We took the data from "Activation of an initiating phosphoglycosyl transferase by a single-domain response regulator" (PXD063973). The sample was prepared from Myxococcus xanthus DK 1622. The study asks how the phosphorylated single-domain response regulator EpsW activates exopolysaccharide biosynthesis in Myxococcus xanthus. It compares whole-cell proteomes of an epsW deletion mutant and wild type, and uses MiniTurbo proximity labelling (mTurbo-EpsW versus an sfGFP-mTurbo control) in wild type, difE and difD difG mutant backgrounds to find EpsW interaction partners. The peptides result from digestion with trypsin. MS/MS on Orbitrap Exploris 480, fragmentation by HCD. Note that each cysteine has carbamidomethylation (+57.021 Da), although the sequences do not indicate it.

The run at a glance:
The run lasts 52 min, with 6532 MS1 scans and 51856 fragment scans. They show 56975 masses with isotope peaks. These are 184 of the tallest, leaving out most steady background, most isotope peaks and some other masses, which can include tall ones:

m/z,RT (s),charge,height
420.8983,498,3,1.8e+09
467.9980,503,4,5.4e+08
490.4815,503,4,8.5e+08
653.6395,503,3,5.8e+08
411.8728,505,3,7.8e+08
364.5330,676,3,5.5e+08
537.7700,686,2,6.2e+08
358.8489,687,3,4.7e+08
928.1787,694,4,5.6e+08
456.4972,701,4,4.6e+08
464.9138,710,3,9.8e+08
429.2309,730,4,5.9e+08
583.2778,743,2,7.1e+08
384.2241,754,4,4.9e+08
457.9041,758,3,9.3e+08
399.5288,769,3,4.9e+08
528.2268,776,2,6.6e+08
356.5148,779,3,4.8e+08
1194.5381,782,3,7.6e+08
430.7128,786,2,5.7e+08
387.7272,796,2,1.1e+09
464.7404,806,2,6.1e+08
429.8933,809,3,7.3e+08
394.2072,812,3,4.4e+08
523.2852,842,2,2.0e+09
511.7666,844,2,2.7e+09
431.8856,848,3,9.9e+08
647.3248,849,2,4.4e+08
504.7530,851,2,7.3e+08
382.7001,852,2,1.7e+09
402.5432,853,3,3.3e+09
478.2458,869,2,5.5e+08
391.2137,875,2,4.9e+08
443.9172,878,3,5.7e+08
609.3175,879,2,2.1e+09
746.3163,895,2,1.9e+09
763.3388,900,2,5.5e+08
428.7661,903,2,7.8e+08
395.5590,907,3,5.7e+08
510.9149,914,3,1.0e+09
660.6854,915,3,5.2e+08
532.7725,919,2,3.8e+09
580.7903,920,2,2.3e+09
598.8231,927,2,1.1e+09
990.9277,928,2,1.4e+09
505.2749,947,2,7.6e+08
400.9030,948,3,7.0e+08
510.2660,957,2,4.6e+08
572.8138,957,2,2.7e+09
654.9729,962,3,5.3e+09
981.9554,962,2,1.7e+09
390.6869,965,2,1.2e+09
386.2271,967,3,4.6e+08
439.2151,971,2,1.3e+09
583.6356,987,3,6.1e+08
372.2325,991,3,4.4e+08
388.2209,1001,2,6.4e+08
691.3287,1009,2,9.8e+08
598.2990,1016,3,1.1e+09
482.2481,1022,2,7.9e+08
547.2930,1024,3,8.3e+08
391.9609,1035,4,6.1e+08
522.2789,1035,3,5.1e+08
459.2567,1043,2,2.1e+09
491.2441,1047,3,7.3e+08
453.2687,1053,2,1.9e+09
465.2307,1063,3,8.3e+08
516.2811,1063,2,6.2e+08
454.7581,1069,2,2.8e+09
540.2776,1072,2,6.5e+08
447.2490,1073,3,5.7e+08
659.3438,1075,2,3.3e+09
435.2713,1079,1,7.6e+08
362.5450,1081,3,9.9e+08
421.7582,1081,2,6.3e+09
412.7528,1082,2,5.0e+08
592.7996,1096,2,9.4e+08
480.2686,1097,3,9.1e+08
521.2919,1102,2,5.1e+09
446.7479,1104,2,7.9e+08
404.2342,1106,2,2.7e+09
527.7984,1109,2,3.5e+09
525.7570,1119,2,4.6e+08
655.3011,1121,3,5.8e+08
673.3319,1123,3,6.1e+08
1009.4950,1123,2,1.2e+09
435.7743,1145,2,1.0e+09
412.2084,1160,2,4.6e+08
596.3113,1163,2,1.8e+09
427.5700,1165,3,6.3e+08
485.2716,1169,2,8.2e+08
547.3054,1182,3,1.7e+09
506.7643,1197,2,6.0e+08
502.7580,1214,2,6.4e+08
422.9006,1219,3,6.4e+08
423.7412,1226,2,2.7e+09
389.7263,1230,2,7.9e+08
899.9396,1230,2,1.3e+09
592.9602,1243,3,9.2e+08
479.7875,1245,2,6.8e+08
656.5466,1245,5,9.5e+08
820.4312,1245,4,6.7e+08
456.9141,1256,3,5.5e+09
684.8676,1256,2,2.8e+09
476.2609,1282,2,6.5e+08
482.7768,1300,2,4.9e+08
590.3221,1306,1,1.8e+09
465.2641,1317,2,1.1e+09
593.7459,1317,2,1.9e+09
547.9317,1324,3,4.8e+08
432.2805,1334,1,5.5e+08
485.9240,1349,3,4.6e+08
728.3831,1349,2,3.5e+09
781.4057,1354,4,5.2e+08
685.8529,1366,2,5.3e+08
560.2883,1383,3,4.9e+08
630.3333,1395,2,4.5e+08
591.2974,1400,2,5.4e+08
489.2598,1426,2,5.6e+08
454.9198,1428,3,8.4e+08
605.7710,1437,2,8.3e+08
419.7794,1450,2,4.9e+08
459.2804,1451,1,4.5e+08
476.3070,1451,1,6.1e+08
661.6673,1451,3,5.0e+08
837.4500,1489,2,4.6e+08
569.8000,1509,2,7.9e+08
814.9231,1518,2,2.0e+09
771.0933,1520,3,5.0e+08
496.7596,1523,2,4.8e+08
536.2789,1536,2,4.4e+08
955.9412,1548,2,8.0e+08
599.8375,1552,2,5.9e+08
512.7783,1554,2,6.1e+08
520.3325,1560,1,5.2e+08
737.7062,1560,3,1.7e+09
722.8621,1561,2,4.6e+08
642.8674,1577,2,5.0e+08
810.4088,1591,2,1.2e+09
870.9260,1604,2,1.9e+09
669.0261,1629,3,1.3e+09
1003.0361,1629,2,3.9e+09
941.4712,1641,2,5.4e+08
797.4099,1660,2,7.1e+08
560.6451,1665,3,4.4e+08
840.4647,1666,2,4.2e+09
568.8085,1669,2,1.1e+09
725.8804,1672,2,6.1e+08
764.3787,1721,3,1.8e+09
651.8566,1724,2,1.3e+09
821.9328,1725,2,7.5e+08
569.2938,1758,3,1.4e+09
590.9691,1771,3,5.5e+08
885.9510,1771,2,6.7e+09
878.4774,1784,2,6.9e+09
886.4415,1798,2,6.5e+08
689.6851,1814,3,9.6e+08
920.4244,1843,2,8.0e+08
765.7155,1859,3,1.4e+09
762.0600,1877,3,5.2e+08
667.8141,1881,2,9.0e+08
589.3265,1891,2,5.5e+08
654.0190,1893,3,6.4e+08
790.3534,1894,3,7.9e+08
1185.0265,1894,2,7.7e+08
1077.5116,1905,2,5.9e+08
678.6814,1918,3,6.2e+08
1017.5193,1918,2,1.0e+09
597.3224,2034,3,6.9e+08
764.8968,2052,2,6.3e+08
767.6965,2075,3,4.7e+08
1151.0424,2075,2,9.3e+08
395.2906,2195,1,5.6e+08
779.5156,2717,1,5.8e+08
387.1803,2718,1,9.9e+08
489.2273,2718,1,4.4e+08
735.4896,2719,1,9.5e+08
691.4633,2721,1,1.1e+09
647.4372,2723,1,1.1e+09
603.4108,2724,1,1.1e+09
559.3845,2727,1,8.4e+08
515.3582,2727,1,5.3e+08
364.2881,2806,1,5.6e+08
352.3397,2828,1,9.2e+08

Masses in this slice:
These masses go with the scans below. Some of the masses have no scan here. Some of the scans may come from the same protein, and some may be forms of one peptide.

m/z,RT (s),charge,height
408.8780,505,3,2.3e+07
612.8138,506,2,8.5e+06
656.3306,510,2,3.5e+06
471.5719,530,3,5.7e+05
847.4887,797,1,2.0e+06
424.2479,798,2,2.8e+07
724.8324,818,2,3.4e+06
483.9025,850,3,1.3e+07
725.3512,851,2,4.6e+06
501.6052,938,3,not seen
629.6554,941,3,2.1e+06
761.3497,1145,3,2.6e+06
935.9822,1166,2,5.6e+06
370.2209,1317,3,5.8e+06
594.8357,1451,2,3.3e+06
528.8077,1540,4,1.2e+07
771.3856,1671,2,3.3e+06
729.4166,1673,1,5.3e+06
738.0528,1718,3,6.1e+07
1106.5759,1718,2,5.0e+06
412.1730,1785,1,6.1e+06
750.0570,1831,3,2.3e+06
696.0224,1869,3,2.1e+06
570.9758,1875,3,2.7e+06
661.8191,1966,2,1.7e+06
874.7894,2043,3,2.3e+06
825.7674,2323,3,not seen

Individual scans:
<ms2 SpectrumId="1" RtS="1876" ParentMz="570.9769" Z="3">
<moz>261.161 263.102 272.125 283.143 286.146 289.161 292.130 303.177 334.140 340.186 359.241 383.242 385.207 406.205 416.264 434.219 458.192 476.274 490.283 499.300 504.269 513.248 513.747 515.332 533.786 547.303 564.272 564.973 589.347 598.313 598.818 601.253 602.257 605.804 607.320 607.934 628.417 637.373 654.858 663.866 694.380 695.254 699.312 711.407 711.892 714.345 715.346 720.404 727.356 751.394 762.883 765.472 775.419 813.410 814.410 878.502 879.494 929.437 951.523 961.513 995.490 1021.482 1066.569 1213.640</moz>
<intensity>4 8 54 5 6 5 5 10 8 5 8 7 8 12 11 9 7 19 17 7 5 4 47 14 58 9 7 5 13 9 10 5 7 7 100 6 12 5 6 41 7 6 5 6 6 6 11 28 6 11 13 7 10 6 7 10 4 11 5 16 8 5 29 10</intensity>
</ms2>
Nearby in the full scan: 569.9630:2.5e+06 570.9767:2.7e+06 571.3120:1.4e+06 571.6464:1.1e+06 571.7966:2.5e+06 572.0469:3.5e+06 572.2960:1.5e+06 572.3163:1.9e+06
Interpretation: DGVLLFN(+0.98)GEHIVLQR [0.99]
Source protein: Uncharacterized protein (HNV28_34365, A0A7Y4IQ39)
Marked peaks:
ion	m/z
int LF	261.16
int FN(+0.98)	263.10
b3+	272.13
y2-NH3+	286.15
y2+	303.18
y6++	383.24
b4+	385.21
y3+	416.26
y8++	476.27
y4+	515.33
y9++	533.79
parent-H2O+++	564.97
y10-H2O++	598.31
y10-NH3++	598.82
y10++	607.32
y5+	628.42
y11-H2O++	654.86
y11++	663.87
y12-H2O++	711.41
y12-NH3++	711.89
y12++	720.40
y6+	765.47
b9-NH3+	929.44
y8+	951.52
y9+	1066.57
y10+	1213.64

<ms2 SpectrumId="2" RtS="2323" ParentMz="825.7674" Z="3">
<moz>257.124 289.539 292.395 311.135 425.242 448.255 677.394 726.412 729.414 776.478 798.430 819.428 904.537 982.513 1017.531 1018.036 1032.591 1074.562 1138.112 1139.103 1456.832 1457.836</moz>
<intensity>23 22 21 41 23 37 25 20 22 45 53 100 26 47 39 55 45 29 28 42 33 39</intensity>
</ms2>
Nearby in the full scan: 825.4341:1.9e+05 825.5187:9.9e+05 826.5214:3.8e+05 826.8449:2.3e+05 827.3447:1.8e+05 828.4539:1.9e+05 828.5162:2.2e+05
Interpretation: QAGALACM(+15.99)AKPLDVQQVLELFR selected as M+1 [0.90]
Source protein: Response regulator (BHS09_05610, A0A4Y6AXJ5)
Marked peaks:
ion	m/z
b3+	257.12
b4-NH3+	311.14
int PLDV	425.24
y5+	677.39
y6+	776.48
parent-H2O+++	819.43
y7+	904.54
y17++	1017.53
y17++ isotope	1018.04
y8+	1032.59
y20++	1138.11
y12+	1456.83
y12+ isotope	1457.84

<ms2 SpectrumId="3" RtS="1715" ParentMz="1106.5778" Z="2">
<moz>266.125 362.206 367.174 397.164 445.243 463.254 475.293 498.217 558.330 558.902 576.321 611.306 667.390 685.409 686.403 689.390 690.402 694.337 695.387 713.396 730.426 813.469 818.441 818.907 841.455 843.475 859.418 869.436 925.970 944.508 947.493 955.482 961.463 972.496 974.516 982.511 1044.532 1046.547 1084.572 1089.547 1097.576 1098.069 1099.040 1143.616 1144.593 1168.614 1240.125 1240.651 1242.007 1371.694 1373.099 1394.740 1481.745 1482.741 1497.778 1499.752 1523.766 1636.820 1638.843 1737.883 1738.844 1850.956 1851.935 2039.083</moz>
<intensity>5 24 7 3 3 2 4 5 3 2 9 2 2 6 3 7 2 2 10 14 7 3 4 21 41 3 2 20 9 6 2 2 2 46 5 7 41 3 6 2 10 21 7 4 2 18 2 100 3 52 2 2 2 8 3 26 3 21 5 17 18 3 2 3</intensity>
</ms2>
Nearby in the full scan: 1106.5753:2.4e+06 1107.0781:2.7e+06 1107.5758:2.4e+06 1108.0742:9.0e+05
Interpretation: TFLITHQMPVPEELGSGTVR [0.99]
Source protein: Response regulator (BHS09_05610, A0A4Y6AXJ5)
Marked peaks:
ion	m/z
int HQ	266.13
b3+	362.21
int THQ	367.17
int HQM	397.16
b4+	475.29
b5-H2O+	558.33
y6+	576.32
y7+	689.39
b6-H2O+	695.39
b6+	713.40
y8+	818.44
y15++	818.91
b7+	841.46
y16++	869.44
y17++	925.97
a8+	944.51
y9+	947.49
b8-NH3+	955.48
b18-NH3++	961.46
b8+	972.50
y18++	982.51
y10+	1044.53
parent-H2O++	1097.58
parent-NH3++	1098.07
y11+	1143.62
b10+	1168.61
y12+	1240.65
y13+	1371.69
b12+	1394.74
y14-H2O+	1481.75
y14-NH3+	1482.74
y14+	1499.75
b13+	1523.77
b14+	1636.82
y16+	1737.88
y17+	1850.96

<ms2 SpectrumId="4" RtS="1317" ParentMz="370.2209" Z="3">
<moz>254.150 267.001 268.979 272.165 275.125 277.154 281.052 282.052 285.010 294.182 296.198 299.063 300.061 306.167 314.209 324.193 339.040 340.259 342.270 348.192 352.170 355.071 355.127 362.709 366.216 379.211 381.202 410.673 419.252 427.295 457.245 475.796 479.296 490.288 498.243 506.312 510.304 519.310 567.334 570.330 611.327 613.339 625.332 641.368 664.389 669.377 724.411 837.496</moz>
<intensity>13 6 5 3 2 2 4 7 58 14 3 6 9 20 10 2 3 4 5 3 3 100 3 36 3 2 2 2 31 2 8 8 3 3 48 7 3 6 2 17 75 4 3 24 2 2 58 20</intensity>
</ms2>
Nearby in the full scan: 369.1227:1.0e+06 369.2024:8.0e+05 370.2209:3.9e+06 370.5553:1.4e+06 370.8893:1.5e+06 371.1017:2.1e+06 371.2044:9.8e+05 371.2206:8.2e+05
Interpretation: ASLLLLEHGR [0.99]
Source protein: Uncharacterized protein (HNV28_34365, A0A7Y4IQ39)
Marked peaks:
ion	m/z
b3-H2O+	254.15
int SLL-H2O	296.20
y5++	306.17
int SLL	314.21
int LLL	340.26
y3-NH3+	352.17
y6++	362.71
y7++	419.25
int SLLL	427.30
y8++	475.80
y4+	498.24
y9-H2O++	510.30
y9++	519.31
y5+	611.33
y6+	724.41
y7+	837.50

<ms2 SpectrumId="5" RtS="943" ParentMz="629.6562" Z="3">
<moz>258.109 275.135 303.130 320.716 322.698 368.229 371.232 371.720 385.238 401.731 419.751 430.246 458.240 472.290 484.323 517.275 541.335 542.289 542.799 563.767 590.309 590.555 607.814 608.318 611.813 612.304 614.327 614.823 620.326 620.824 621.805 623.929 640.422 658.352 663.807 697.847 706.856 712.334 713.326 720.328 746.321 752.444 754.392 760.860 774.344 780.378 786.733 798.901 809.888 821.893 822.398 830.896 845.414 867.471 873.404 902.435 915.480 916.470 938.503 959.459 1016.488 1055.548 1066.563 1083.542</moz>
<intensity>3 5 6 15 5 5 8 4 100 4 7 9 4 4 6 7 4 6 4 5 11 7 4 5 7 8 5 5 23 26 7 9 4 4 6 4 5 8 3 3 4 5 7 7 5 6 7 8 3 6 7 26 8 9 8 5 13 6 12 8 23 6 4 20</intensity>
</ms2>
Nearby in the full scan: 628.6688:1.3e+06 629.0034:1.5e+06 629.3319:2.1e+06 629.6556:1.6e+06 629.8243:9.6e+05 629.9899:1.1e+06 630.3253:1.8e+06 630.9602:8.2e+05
Interpretation: LITM(+15.99)TSAHTPEVVEQSK [0.90]
Source protein: Response regulator (BHS09_05610, A0A4Y6AXJ5)
Marked peaks:
ion	m/z
y8++	458.24
y5+	590.31
y13-H2O++	697.85
y13++	706.86
b14-H2O++	754.39
y14++	780.38
y15-CH4SO++	798.90
y15-H2O++	821.89
y15-NH3++	822.40
y15++	830.90
y8+	915.48

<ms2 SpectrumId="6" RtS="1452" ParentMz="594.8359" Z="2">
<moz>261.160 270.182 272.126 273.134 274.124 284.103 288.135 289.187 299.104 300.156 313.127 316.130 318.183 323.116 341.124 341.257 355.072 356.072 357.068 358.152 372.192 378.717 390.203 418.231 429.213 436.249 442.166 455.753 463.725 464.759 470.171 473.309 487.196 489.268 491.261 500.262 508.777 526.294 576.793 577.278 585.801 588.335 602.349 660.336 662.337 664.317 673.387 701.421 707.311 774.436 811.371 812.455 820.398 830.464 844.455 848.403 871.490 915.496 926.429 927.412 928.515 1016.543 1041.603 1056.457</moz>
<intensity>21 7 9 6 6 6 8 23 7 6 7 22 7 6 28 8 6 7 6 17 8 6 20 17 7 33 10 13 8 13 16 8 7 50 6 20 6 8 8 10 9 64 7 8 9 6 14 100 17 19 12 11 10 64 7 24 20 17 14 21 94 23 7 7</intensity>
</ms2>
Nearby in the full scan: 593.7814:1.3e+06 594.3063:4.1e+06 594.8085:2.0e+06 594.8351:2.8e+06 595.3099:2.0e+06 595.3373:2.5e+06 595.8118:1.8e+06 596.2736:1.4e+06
Interpretation: FLGPTAENLVK [0.99]
Source protein: Uncharacterized protein (MXAN_7389, Q1CVS7)
Marked peaks:
ion	m/z
b2+	261.16
b3+	318.18
y3-H2O+	341.26
y7-H2O++	378.72
y8++	436.25
y9-H2O++	455.75
y9++	464.76
y4+	473.31
y5+	602.35
y6+	673.39
y7+	774.44
y8+	871.49
y9+	928.52
y10+	1041.60
Another precursor seems to contribute: GNWELVAEAAK, charge 2, m/z 594.31; its peaks: y3+ 289.19, b3+ 358.15, y4+ 418.23, b4+ 487.20, y5+ 489.27, y6+ 588.34, y7+ 701.42, y8+ 830.46, y9+ 1016.54

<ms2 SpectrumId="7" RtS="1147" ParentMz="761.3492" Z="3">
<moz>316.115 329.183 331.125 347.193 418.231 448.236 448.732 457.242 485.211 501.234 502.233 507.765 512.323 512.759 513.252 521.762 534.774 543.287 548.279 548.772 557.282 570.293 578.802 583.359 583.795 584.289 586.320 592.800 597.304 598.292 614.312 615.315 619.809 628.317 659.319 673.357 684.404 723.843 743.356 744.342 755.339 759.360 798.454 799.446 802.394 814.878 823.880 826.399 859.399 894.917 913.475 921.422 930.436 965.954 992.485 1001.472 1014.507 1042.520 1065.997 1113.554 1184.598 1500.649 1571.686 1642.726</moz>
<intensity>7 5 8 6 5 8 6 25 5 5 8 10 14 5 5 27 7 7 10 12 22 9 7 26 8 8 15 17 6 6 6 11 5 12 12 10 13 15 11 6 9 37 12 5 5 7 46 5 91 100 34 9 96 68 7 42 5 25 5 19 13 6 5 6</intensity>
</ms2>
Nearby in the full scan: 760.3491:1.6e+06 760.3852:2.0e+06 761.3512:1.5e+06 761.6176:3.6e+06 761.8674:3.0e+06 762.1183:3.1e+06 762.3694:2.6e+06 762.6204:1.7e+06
Interpretation: QQEGSTAMTDQLYTTHDISR [0.60]
Source protein: Response regulator (BHS09_05610, A0A4Y6AXJ5), if the peptide is right
Marked peaks:
ion	m/z
parent-H2O+++	755.34
y14++	826.40
y8+	992.49

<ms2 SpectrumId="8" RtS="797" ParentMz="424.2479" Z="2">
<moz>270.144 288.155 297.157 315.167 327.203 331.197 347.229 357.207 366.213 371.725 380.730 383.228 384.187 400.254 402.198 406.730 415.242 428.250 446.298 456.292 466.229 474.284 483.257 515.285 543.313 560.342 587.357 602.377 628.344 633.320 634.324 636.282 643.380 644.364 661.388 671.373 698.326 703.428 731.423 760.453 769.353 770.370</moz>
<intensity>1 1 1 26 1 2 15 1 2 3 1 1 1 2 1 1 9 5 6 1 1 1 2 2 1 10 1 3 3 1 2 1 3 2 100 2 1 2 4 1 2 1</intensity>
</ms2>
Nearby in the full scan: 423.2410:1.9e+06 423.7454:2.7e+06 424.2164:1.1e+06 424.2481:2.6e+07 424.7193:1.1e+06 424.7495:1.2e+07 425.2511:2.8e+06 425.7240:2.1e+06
Interpretation: SVTNVISK [0.99]
Source protein: Uncharacterized protein (MXAN_7389, Q1CVS7)
Marked peaks:
ion	m/z
b3-H2O+	270.14
b3+	288.16
int VTN-H2O	297.16
int VTN	315.17
int NVI	327.20
y6++	331.20
y3+	347.23
y7-H2O++	371.73
y7++	380.73
b4-H2O+	384.19
b4+	402.20
parent-H2O++	415.24
int TNVI	428.25
y4+	446.30
b5-H2O+	483.26
y5-NH3+	543.31
y5+	560.34
y6-H2O+	643.38
y6-NH3+	644.36
y6+	661.39
y7+	760.45

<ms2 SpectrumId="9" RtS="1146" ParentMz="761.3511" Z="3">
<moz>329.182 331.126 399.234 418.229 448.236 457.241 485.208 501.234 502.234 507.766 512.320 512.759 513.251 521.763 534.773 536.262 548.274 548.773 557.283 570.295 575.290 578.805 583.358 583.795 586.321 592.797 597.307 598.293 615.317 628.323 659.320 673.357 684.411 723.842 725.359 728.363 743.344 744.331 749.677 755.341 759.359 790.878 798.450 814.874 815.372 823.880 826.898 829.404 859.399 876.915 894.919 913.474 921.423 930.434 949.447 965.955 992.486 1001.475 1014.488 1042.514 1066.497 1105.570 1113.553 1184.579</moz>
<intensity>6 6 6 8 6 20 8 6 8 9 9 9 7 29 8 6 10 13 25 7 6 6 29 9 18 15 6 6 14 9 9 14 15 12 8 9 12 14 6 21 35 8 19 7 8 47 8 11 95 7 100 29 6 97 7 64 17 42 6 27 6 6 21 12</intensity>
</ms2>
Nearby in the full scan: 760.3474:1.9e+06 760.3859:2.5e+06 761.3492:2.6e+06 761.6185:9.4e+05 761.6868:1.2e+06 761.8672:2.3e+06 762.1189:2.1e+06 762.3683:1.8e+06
Interpretation: QQEGSTAMTDQLYTTHDISR [0.90]
Source protein: Response regulator (BHS09_05610, A0A4Y6AXJ5)
Marked peaks:
ion	m/z
y12++	725.36
y6+	728.36
parent-H2O+++	755.34
y13++	790.88
y7+	829.40
y15++	876.92
y8+	992.49
y9+	1105.57

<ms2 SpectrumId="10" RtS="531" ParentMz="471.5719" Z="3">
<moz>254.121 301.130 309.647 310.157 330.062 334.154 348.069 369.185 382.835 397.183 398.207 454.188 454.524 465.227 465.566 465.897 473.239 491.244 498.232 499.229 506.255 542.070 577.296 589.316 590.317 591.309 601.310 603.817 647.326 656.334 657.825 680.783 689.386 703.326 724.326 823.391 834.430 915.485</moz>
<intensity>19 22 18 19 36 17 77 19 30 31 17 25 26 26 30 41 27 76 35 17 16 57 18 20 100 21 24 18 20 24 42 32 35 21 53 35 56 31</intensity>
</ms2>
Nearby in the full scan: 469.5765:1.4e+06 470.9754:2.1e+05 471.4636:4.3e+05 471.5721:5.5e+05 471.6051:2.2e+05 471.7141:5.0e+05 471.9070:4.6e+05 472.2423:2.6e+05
Interpretation: TSAHTPEVVEQSK [0.99]
Source protein: Response regulator (BHS09_05610, A0A4Y6AXJ5)
Marked peaks:
ion	m/z
b4+	397.18
parent-H2O+++	465.57
parent-NH3+++	465.90
y4-H2O+	473.24
y4+	491.24
b5+	498.23
y10++	577.30
y5+	590.32
y11-H2O++	603.82
y12-H2O++	647.33
y12++	656.33
y6+	689.39
b7+	724.33
b8+	823.39
y8+	915.49

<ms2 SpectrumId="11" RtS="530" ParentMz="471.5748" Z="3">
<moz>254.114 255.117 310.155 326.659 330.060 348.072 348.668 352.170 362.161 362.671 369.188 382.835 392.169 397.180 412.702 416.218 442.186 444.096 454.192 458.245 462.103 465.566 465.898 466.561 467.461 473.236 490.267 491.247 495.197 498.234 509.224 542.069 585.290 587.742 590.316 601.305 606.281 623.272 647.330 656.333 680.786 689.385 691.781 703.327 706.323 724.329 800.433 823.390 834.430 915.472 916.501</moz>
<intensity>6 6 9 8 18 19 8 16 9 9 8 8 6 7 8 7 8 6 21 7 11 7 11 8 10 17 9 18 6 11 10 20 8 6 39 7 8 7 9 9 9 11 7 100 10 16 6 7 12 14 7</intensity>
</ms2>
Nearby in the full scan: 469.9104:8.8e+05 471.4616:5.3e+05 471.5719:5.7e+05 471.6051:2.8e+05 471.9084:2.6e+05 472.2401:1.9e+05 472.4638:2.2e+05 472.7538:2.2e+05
Same precursor as scan 10 and at about the same time. Shared peaks include scan 10's b5+, b7+, b8+, y4+, y5+, y6+, y8+ and y12++.
Interpretation: TSAHTPEVVEQSK [0.90]
Source protein: Response regulator (BHS09_05610, A0A4Y6AXJ5)
Marked peaks:
ion	m/z
int AHT	310.16
b7++	362.67
a4+	369.19
b4+	397.18
y8++	458.25
parent-H2O+++	465.57
parent-NH3+++	465.90
y4-H2O+	473.24
y4+	491.25
b5+	498.23
y5+	590.32
y12-H2O++	647.33
y12++	656.33
y6+	689.39
b7-H2O+	706.32
b7+	724.33
b8+	823.39
y8+	915.47

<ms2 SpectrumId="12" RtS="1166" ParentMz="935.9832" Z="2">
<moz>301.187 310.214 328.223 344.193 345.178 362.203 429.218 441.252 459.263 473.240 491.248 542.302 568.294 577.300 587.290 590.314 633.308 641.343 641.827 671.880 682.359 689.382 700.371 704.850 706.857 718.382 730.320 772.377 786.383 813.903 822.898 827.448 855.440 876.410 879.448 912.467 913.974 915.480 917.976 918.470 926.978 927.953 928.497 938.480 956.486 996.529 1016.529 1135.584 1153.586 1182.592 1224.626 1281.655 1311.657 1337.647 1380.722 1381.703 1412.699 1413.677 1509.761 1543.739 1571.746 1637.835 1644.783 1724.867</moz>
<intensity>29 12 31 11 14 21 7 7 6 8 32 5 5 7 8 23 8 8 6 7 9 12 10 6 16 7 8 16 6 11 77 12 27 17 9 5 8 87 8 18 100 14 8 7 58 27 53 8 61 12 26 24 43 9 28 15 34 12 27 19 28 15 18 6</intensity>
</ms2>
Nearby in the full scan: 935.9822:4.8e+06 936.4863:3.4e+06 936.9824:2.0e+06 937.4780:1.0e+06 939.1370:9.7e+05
Compared with scan 5, the neutral mass is about 15.99 Da lighter. Shared peaks include that scan's y5+, y8+ and y13++. Shifted by that mass, divided by the ion's charge: that scan's y14++ to 772.38, y15++ to 822.90.
Interpretation: LITMTSAHTPEVVEQSK [0.99]
Source protein: Response regulator (BHS09_05610, A0A4Y6AXJ5)
Marked peaks:
ion	m/z
b3-H2O+	310.21
b3+	328.22
y3-H2O+	344.19
y3-NH3+	345.18
y3+	362.20
b4-H2O+	441.25
b4+	459.26
y4-H2O+	473.24
y4+	491.25
b5-H2O+	542.30
y10-H2O++	568.29
y10++	577.30
y5+	590.31
y6+	689.38
b7-H2O+	700.37
y13++	706.86
b7+	718.38
y14++	772.38
y15-H2O++	813.90
y15++	822.90
a8+	827.45
b8+	855.44
y16++	879.45
y8+	915.48
parent-H2O++	926.98
a9+	928.50
b9-H2O+	938.48
b9+	956.49
y9+	1016.53
y10-H2O+	1135.58
y10+	1153.59
b11+	1182.59
y11+	1224.63
b12+	1281.66
y12+	1311.66
b13+	1380.72
y13+	1412.70
b14+	1509.76
y14+	1543.74
b15+	1637.84
y15+	1644.78
b16+	1724.87

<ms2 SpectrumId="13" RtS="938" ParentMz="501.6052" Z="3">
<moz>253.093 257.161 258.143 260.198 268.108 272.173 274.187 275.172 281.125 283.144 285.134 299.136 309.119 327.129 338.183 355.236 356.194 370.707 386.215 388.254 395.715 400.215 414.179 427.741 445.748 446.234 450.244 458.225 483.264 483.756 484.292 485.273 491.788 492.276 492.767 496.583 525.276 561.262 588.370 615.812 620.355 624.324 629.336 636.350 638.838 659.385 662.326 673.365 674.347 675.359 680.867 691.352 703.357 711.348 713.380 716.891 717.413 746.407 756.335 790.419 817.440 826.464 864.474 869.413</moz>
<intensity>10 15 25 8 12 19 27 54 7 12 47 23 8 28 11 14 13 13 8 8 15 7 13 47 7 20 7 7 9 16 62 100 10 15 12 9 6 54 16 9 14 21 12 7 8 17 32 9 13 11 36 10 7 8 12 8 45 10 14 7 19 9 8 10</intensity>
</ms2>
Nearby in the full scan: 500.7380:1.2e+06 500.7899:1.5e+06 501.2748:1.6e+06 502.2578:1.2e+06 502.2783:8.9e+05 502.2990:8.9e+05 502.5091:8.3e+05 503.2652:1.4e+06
Interpretation: AALMRDPQSTTALK [0.90]
Source protein: Adventurous gliding motility protein AglT (aglT, Q1D2U6)
Marked peaks:
ion	m/z
y2+	260.20
y11-NH3++	615.81
y6+	620.36
y11++	624.32
y12++	680.87

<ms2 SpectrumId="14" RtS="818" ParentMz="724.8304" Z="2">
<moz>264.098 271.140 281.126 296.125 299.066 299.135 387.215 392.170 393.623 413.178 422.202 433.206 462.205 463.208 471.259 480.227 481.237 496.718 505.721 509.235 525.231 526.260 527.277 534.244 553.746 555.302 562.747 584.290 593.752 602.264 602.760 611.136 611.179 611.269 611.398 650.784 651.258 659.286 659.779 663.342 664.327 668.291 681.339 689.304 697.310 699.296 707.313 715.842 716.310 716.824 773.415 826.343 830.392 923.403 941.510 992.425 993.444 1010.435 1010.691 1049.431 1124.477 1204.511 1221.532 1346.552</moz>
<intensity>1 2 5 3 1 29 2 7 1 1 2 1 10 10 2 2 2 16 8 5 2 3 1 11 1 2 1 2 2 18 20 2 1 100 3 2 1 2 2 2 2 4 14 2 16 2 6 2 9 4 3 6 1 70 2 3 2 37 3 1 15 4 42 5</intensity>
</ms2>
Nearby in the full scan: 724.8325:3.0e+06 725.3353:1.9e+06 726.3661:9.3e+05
Interpretation: LNPNSPEYAAGCR [0.99]
Source protein: Uncharacterized protein (HNV28_34365, A0A7Y4IQ39)
Marked peaks:
ion	m/z
int PNS-H2O	281.13
int PNS	299.14
y3+	392.17
int NPNS	413.18
b4-NH3+	422.20
y8++	462.21
y4+	463.21
y9-H2O++	496.72
y9++	505.72
b5-NH3+	509.24
int PNSPE	525.23
b5+	526.26
y5+	534.24
y10++	562.75
y11-H2O++	602.26
y11-NH3++	602.76
y11++	611.27
y12-H2O++	659.29
y12-NH3++	659.78
y12++	668.29
y6+	697.31
y7+	826.34
y8+	923.40
y9-H2O+	992.43
y9+	1010.44
y10+	1124.48
y11-NH3+	1204.51
y11+	1221.53

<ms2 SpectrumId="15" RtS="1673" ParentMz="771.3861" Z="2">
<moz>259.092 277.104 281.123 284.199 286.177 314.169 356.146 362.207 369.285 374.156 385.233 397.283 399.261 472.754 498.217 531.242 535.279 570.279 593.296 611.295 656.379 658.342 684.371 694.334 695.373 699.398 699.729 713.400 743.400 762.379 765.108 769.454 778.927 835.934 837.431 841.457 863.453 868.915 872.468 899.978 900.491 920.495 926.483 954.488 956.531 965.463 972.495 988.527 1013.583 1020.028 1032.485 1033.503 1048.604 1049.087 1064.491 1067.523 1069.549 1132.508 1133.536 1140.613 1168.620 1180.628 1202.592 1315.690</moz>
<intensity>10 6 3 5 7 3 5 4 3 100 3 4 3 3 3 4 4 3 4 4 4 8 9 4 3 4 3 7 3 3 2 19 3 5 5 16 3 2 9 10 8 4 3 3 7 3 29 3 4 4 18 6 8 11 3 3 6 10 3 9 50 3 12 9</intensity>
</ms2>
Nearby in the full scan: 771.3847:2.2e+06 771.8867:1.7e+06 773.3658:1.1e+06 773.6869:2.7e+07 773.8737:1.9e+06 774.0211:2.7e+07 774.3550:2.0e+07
Relative to scan 3, the neutral mass is about 670.38 Da lighter. Recurring here: scan 3's b3+, b6+, b7+, b8+ and b10+. Shifted by that mass: that scan's y9+ to 277.10 (y2+ here), y10+ to 374.16 (y3+ here), y12+ to 570.28 (y5+ here).
Interpretation: TFLITHQMPVPEE [0.99]
Source protein: Response regulator (BHS09_05610, A0A4Y6AXJ5)
Marked peaks:
ion	m/z
y2-H2O+	259.09
y2+	277.10
y3-H2O+	356.15
b3+	362.21
y3+	374.16
int THQM	498.22
b9++	535.28
y5+	570.28
b6+	713.40
parent-H2O++	762.38
b7+	841.46
b8-H2O+	954.49
b8+	972.50
b9+	1069.55
b10+	1168.62

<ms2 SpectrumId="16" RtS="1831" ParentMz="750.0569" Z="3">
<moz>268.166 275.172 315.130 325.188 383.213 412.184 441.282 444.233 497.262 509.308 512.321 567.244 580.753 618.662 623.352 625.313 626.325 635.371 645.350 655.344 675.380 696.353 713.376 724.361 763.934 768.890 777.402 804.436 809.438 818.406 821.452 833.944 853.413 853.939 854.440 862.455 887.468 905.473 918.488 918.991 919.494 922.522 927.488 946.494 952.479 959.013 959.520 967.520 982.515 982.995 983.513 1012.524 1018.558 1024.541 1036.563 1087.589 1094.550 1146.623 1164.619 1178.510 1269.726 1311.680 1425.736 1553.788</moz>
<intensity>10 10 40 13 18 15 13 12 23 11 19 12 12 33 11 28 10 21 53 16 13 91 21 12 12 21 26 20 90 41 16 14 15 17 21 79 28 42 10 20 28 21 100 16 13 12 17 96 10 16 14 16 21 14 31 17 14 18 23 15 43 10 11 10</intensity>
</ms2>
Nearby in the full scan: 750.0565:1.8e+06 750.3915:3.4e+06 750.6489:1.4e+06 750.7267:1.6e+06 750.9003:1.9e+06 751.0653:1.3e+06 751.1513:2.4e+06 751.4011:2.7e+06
Interpretation: AENPLGLQNFQNIIAQNHAR [0.99]
Source protein: Uncharacterized protein (MXAN_7389, Q1CVS7)
Marked peaks:
ion	m/z
int PLG	268.17
b3+	315.13
int NPL	325.19
y3+	383.21
b4+	412.18
y4+	497.26
int PLGLQ	509.31
int PLGLQN	623.35
y5+	625.31
y17+++	645.35
y6+	696.35
y12++	713.38
y13-NH3++	768.89
y13++	777.40
y7+	809.44
y14++	833.94
y15-NH3++	853.94
y15-NH3++ isotope	854.44
y15++	862.46
y16++	918.99
y16++ isotope	919.49
y8+	922.52
y17-NH3++	959.01
y17-NH3++ isotope	959.52
y17++	967.52
y18++	1024.54
y9+	1036.56
y10+	1164.62
y11+	1311.68
y12+	1425.74
y13+	1553.79

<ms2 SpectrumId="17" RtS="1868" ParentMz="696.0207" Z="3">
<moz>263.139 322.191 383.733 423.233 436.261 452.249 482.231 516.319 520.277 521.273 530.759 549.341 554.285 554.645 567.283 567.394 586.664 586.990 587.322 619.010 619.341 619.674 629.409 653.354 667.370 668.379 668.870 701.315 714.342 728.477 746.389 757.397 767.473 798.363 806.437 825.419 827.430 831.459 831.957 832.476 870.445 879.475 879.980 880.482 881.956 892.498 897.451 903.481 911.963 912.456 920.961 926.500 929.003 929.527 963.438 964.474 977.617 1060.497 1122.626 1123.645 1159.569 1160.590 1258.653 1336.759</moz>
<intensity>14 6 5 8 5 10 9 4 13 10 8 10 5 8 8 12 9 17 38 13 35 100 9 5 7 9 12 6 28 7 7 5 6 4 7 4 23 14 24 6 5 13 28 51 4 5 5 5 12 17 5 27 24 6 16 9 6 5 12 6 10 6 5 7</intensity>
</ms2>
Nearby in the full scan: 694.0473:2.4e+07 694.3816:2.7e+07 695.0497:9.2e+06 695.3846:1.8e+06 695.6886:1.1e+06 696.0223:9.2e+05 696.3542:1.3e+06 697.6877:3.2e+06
Interpretation: none found

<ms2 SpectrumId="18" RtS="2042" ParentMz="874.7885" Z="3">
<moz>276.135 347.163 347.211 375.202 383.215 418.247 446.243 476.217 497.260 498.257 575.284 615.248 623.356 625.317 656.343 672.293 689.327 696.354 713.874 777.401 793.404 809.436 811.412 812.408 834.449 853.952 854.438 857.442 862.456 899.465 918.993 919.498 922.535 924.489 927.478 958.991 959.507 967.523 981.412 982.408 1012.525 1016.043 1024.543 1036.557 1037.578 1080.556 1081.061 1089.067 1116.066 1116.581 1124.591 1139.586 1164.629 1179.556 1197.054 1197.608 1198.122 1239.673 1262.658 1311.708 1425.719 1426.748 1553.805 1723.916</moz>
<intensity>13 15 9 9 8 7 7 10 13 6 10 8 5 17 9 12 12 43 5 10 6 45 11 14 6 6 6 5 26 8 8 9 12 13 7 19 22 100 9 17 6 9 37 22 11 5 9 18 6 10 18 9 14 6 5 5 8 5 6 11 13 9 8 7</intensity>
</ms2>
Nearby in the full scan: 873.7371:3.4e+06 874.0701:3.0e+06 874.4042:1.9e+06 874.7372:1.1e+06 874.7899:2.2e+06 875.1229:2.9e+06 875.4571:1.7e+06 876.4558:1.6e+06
Against scan 16, this peptide measures about 374.19 Da heavier. The peaks in common include scan 16's y11+, y12+, y13+, y13++, y15++, y16++, y17++ and y18++. Moved by the same mass: scan 16's b3+ to 689.33 (b7+ here).
Interpretation: VGAFAENPLGLQNFQNIIAQNHAR [0.99]
Source protein: Uncharacterized protein (MXAN_7389, Q1CVS7)
Marked peaks:
ion	m/z
int FQ	276.14
a4+	347.21
b4+	375.20
y3+	383.22
a5+	418.25
b5+	446.24
y4+	497.26
b6+	575.28
int PLGLQN	623.36
y5+	625.32
y11++	656.34
b7-NH3+	672.29
b7+	689.33
y6+	696.35
y13++	777.40
y7+	809.44
y15-NH3++	853.95
y15++	862.46
b9+	899.47
y16++	918.99
y16++ isotope	919.50
y8+	922.54
y17++	967.52
y18-NH3++	1016.04
y18++	1024.54
y9+	1036.56
y19-NH3++	1080.56
y19-NH3++ isotope	1081.06
y19++	1089.07
y20-NH3++	1116.07
y20++	1124.59
y10+	1164.63
y21++	1198.12
y11+	1311.71
y12+	1425.72
y13+	1553.81
y15+	1723.92

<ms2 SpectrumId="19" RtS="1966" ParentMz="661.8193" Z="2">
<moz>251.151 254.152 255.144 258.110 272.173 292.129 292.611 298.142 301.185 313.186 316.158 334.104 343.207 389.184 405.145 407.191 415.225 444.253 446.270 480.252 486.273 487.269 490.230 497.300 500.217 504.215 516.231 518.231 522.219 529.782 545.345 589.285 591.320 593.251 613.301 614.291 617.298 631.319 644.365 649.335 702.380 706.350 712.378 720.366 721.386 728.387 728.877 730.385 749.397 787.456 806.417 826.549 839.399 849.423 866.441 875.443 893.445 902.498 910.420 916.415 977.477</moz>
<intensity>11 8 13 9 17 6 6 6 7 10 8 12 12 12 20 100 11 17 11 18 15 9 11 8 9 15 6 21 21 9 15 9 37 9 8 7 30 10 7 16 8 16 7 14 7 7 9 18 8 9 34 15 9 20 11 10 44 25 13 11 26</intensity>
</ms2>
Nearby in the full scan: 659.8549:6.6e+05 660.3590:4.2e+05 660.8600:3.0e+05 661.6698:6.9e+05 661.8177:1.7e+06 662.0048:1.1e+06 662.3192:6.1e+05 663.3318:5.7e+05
Interpretation: not identified
A peptide near this m/z would explain some peaks: APFGLYAEQLSGSAFTAPR, charge 3, m/z 661.67; its peaks: y2+ 272.17, y3+ 343.21, y4+ 444.25, b5+ 486.27, b6+ 649.34, y7+ 749.40, y8+ 806.42, y9+ 893.45, b9+ 977.48

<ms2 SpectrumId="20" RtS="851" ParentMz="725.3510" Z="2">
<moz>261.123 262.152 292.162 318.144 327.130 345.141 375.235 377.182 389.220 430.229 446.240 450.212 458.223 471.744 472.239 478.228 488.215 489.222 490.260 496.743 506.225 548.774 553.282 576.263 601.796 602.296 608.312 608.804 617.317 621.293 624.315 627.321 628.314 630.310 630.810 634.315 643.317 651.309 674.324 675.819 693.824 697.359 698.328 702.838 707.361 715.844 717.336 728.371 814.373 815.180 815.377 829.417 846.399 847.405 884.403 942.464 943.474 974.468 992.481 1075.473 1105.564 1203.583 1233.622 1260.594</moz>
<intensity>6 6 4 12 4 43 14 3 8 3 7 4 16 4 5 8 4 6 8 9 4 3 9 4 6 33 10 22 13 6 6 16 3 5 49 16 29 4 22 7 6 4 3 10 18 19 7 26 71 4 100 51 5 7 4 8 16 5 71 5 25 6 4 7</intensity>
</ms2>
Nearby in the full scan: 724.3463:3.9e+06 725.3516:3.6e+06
Against scan 9, this peptide measures about 832.34 Da lighter. The peaks in common include scan 9's y6+, y7+, y8+ and y9+.
Interpretation: TDQLYTTHDISR [0.99]
Source protein: Response regulator (BHS09_05610, A0A4Y6AXJ5)
Marked peaks:
ion	m/z
y2+	262.15
b3-H2O+	327.13
b3+	345.14
y3+	375.24
a4+	430.23
b4+	458.22
y4+	490.26
y8++	496.74
y9++	553.28
y10-H2O++	608.31
y10-NH3++	608.80
y10++	617.32
b5+	621.29
y5+	627.32
y6+	728.37
y7+	829.42
y8-H2O+	974.47
y8+	992.48
b9+	1075.47
y9+	1105.56
y10+	1233.62

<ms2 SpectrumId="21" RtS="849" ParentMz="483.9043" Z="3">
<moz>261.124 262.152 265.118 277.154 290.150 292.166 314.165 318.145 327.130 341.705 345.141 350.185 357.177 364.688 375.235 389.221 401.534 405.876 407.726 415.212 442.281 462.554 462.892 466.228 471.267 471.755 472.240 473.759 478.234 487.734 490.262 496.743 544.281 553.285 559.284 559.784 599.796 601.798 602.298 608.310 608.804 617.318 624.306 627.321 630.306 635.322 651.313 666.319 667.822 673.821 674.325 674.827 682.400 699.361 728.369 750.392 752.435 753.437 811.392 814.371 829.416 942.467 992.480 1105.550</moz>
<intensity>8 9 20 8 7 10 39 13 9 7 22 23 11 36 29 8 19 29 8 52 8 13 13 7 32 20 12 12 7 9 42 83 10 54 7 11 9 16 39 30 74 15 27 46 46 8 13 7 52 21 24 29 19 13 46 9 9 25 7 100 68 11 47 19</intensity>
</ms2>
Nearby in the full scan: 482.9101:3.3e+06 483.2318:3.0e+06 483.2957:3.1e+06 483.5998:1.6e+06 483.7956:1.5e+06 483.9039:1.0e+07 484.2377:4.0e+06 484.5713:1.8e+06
Same neutral mass as scan 20, in a different charge state and at about the same time. Shared peaks include that scan's y4+, y5+, y6+, y7+, y8+, y8++, y9++ and y10++.
Interpretation: TDQLYTTHDISR [0.99]
Source protein: Response regulator (BHS09_05610, A0A4Y6AXJ5)
Marked peaks:
ion	m/z
y2+	262.15
int YT	265.12
int LY	277.15
y5++	314.17
b3-H2O+	327.13
b3+	345.14
int DQL	357.18
y6++	364.69
y3+	375.24
y7++	415.21
y8-H2O++	487.73
y4+	490.26
y8++	496.74
y9-H2O++	544.28
y9++	553.29
y10-H2O++	608.31
y10-NH3++	608.80
y10++	617.32
y5+	627.32
y11-NH3++	666.32
y11++	674.83
y6+	728.37
y7+	829.42
y8+	992.48

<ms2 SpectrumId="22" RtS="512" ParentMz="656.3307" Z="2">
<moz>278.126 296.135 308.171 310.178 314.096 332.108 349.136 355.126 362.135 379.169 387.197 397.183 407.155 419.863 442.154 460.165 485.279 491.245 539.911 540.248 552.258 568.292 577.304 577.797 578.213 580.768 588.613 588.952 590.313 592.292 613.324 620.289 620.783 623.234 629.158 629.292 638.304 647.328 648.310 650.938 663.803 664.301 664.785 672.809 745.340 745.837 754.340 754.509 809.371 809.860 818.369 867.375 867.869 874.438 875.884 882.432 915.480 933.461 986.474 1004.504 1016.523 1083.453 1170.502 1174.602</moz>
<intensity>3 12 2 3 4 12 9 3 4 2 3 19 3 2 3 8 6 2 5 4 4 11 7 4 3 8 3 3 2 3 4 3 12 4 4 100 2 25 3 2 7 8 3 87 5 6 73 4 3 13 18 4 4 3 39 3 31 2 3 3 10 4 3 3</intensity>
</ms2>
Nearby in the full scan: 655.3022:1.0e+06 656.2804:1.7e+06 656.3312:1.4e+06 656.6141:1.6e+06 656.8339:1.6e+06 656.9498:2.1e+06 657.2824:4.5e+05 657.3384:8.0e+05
Compared with scan 10, this peptide measures about 101.05 Da lighter. Shared peaks include that scan's y4+, y5+, y8+ and y10++. Moved by the same mass: that scan's b4+ to 296.14 (b3+ here), b5+ to 397.18 (b4+ here).
Interpretation: SAHTPEVVEQSK [0.70]
Source protein: Response regulator (BHS09_05610, A0A4Y6AXJ5), if the peptide is right
Marked peaks:
ion	m/z
b3-H2O+	278.13
b3+	296.14
b4-H2O+	379.17
b4+	397.18
y4+	491.25
y10-H2O++	568.29
y10++	577.30
y5+	590.31
parent-H2O++	647.33
y8+	915.48
y9+	1016.52

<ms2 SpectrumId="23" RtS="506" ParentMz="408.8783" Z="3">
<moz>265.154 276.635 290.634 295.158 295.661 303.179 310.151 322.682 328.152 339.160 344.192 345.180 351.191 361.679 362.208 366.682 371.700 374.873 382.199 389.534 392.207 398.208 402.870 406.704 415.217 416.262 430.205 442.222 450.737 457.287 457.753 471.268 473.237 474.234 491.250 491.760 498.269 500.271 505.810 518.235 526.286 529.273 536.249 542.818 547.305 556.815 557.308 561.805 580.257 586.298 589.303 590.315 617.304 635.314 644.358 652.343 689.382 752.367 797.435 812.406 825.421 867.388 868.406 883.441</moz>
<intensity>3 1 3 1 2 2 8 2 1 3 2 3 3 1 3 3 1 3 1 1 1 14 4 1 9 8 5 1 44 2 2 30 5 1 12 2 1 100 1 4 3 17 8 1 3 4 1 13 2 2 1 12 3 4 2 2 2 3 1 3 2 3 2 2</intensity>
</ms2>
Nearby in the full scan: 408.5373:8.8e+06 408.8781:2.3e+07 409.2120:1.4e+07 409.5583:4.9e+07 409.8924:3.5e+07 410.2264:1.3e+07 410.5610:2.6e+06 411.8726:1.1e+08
Relative to scan 10, this peptide measures about 188.08 Da lighter. Recurring here: scan 10's y4+, y5+ and y6+. Shifted by that mass: that scan's b5+ to 310.15 (b3+ here), b7+ to 536.25 (b5+ here), b8+ to 635.31 (b6+ here).
Interpretation: AHTPEVVEQSK [0.99]
Source protein: Response regulator (BHS09_05610, A0A4Y6AXJ5)
Marked peaks:
ion	m/z
y5++	295.66
b3+	310.15
y3-H2O+	344.19
y3-NH3+	345.18
y3+	362.21
parent-H2O+++	402.87
y4-H2O+	473.24
y4+	491.25
b5-H2O+	518.24
b5+	536.25
y5+	590.32
b6-H2O+	617.30
b6+	635.31
y6+	689.38

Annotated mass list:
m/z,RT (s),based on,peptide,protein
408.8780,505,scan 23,AHTPEVVEQSK,Response regulator (A0A4Y6AXJ5)
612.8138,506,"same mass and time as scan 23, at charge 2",AHTPEVVEQSK,Response regulator (A0A4Y6AXJ5)
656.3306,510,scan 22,SAHTPEVVEQSK (uncertain),"Response regulator (A0A4Y6AXJ5), if the peptide is right"
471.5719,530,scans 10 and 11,TSAHTPEVVEQSK,Response regulator (A0A4Y6AXJ5)
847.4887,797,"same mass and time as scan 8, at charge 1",SVTNVISK,Uncharacterized protein (Q1CVS7)
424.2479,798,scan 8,SVTNVISK,Uncharacterized protein (Q1CVS7)
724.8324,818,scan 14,LNPNSPEYAAGCR,Uncharacterized protein (A0A7Y4IQ39)
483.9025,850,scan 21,TDQLYTTHDISR,Response regulator (A0A4Y6AXJ5)
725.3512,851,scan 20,TDQLYTTHDISR,Response regulator (A0A4Y6AXJ5)
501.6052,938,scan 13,AALMRDPQSTTALK,aglT
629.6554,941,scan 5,LITM(+15.99)TSAHTPEVVEQSK,Response regulator (A0A4Y6AXJ5)
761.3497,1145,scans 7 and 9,QQEGSTAMTDQLYTTHDISR,Response regulator (A0A4Y6AXJ5)
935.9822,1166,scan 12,LITMTSAHTPEVVEQSK,Response regulator (A0A4Y6AXJ5)
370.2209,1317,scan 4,ASLLLLEHGR,Uncharacterized protein (A0A7Y4IQ39)
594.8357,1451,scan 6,FLGPTAENLVK,Uncharacterized protein (Q1CVS7)
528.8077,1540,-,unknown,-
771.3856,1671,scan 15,TFLITHQMPVPEE,Response regulator (A0A4Y6AXJ5)
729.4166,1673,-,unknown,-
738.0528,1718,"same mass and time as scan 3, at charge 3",TFLITHQMPVPEELGSGTVR,Response regulator (A0A4Y6AXJ5)
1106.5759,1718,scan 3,TFLITHQMPVPEELGSGTVR,Response regulator (A0A4Y6AXJ5)
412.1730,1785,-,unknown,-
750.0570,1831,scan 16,AENPLGLQNFQNIIAQNHAR,Uncharacterized protein (Q1CVS7)
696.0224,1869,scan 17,unknown,-
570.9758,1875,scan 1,DGVLLFN(+0.98)GEHIVLQR,Uncharacterized protein (A0A7Y4IQ39)
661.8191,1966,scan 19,unknown,-
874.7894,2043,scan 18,VGAFAENPLGLQNFQNIIAQNHAR,Uncharacterized protein (Q1CVS7)
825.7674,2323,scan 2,QAGALACM(+15.99)AKPLDVQQVLELFR selected as M+1,Response regulator (A0A4Y6AXJ5)

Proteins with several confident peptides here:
- Scans 1, 4 and 14: 3 peptides of Uncharacterized protein (HNV28_34365, A0A7Y4IQ39). These scans cover residues 72-84 and 89-113 of its 151 residues.
- Scans 2, 3, 5, 9, 10, 11, 12, 15, 20, 21 and 23: 8 peptides of Response regulator (BHS09_05610, A0A4Y6AXJ5). These scans cover residues 7-26, 63-82 and 159-197 of its 206 residues. Scans 7 and 22 may belong here too.
- Scans 6, 8, 16 and 18: 4 peptides of Uncharacterized protein (MXAN_7389, Q1CVS7). These scans cover residues 6-13, 64-74 and 116-139 of its 142 residues.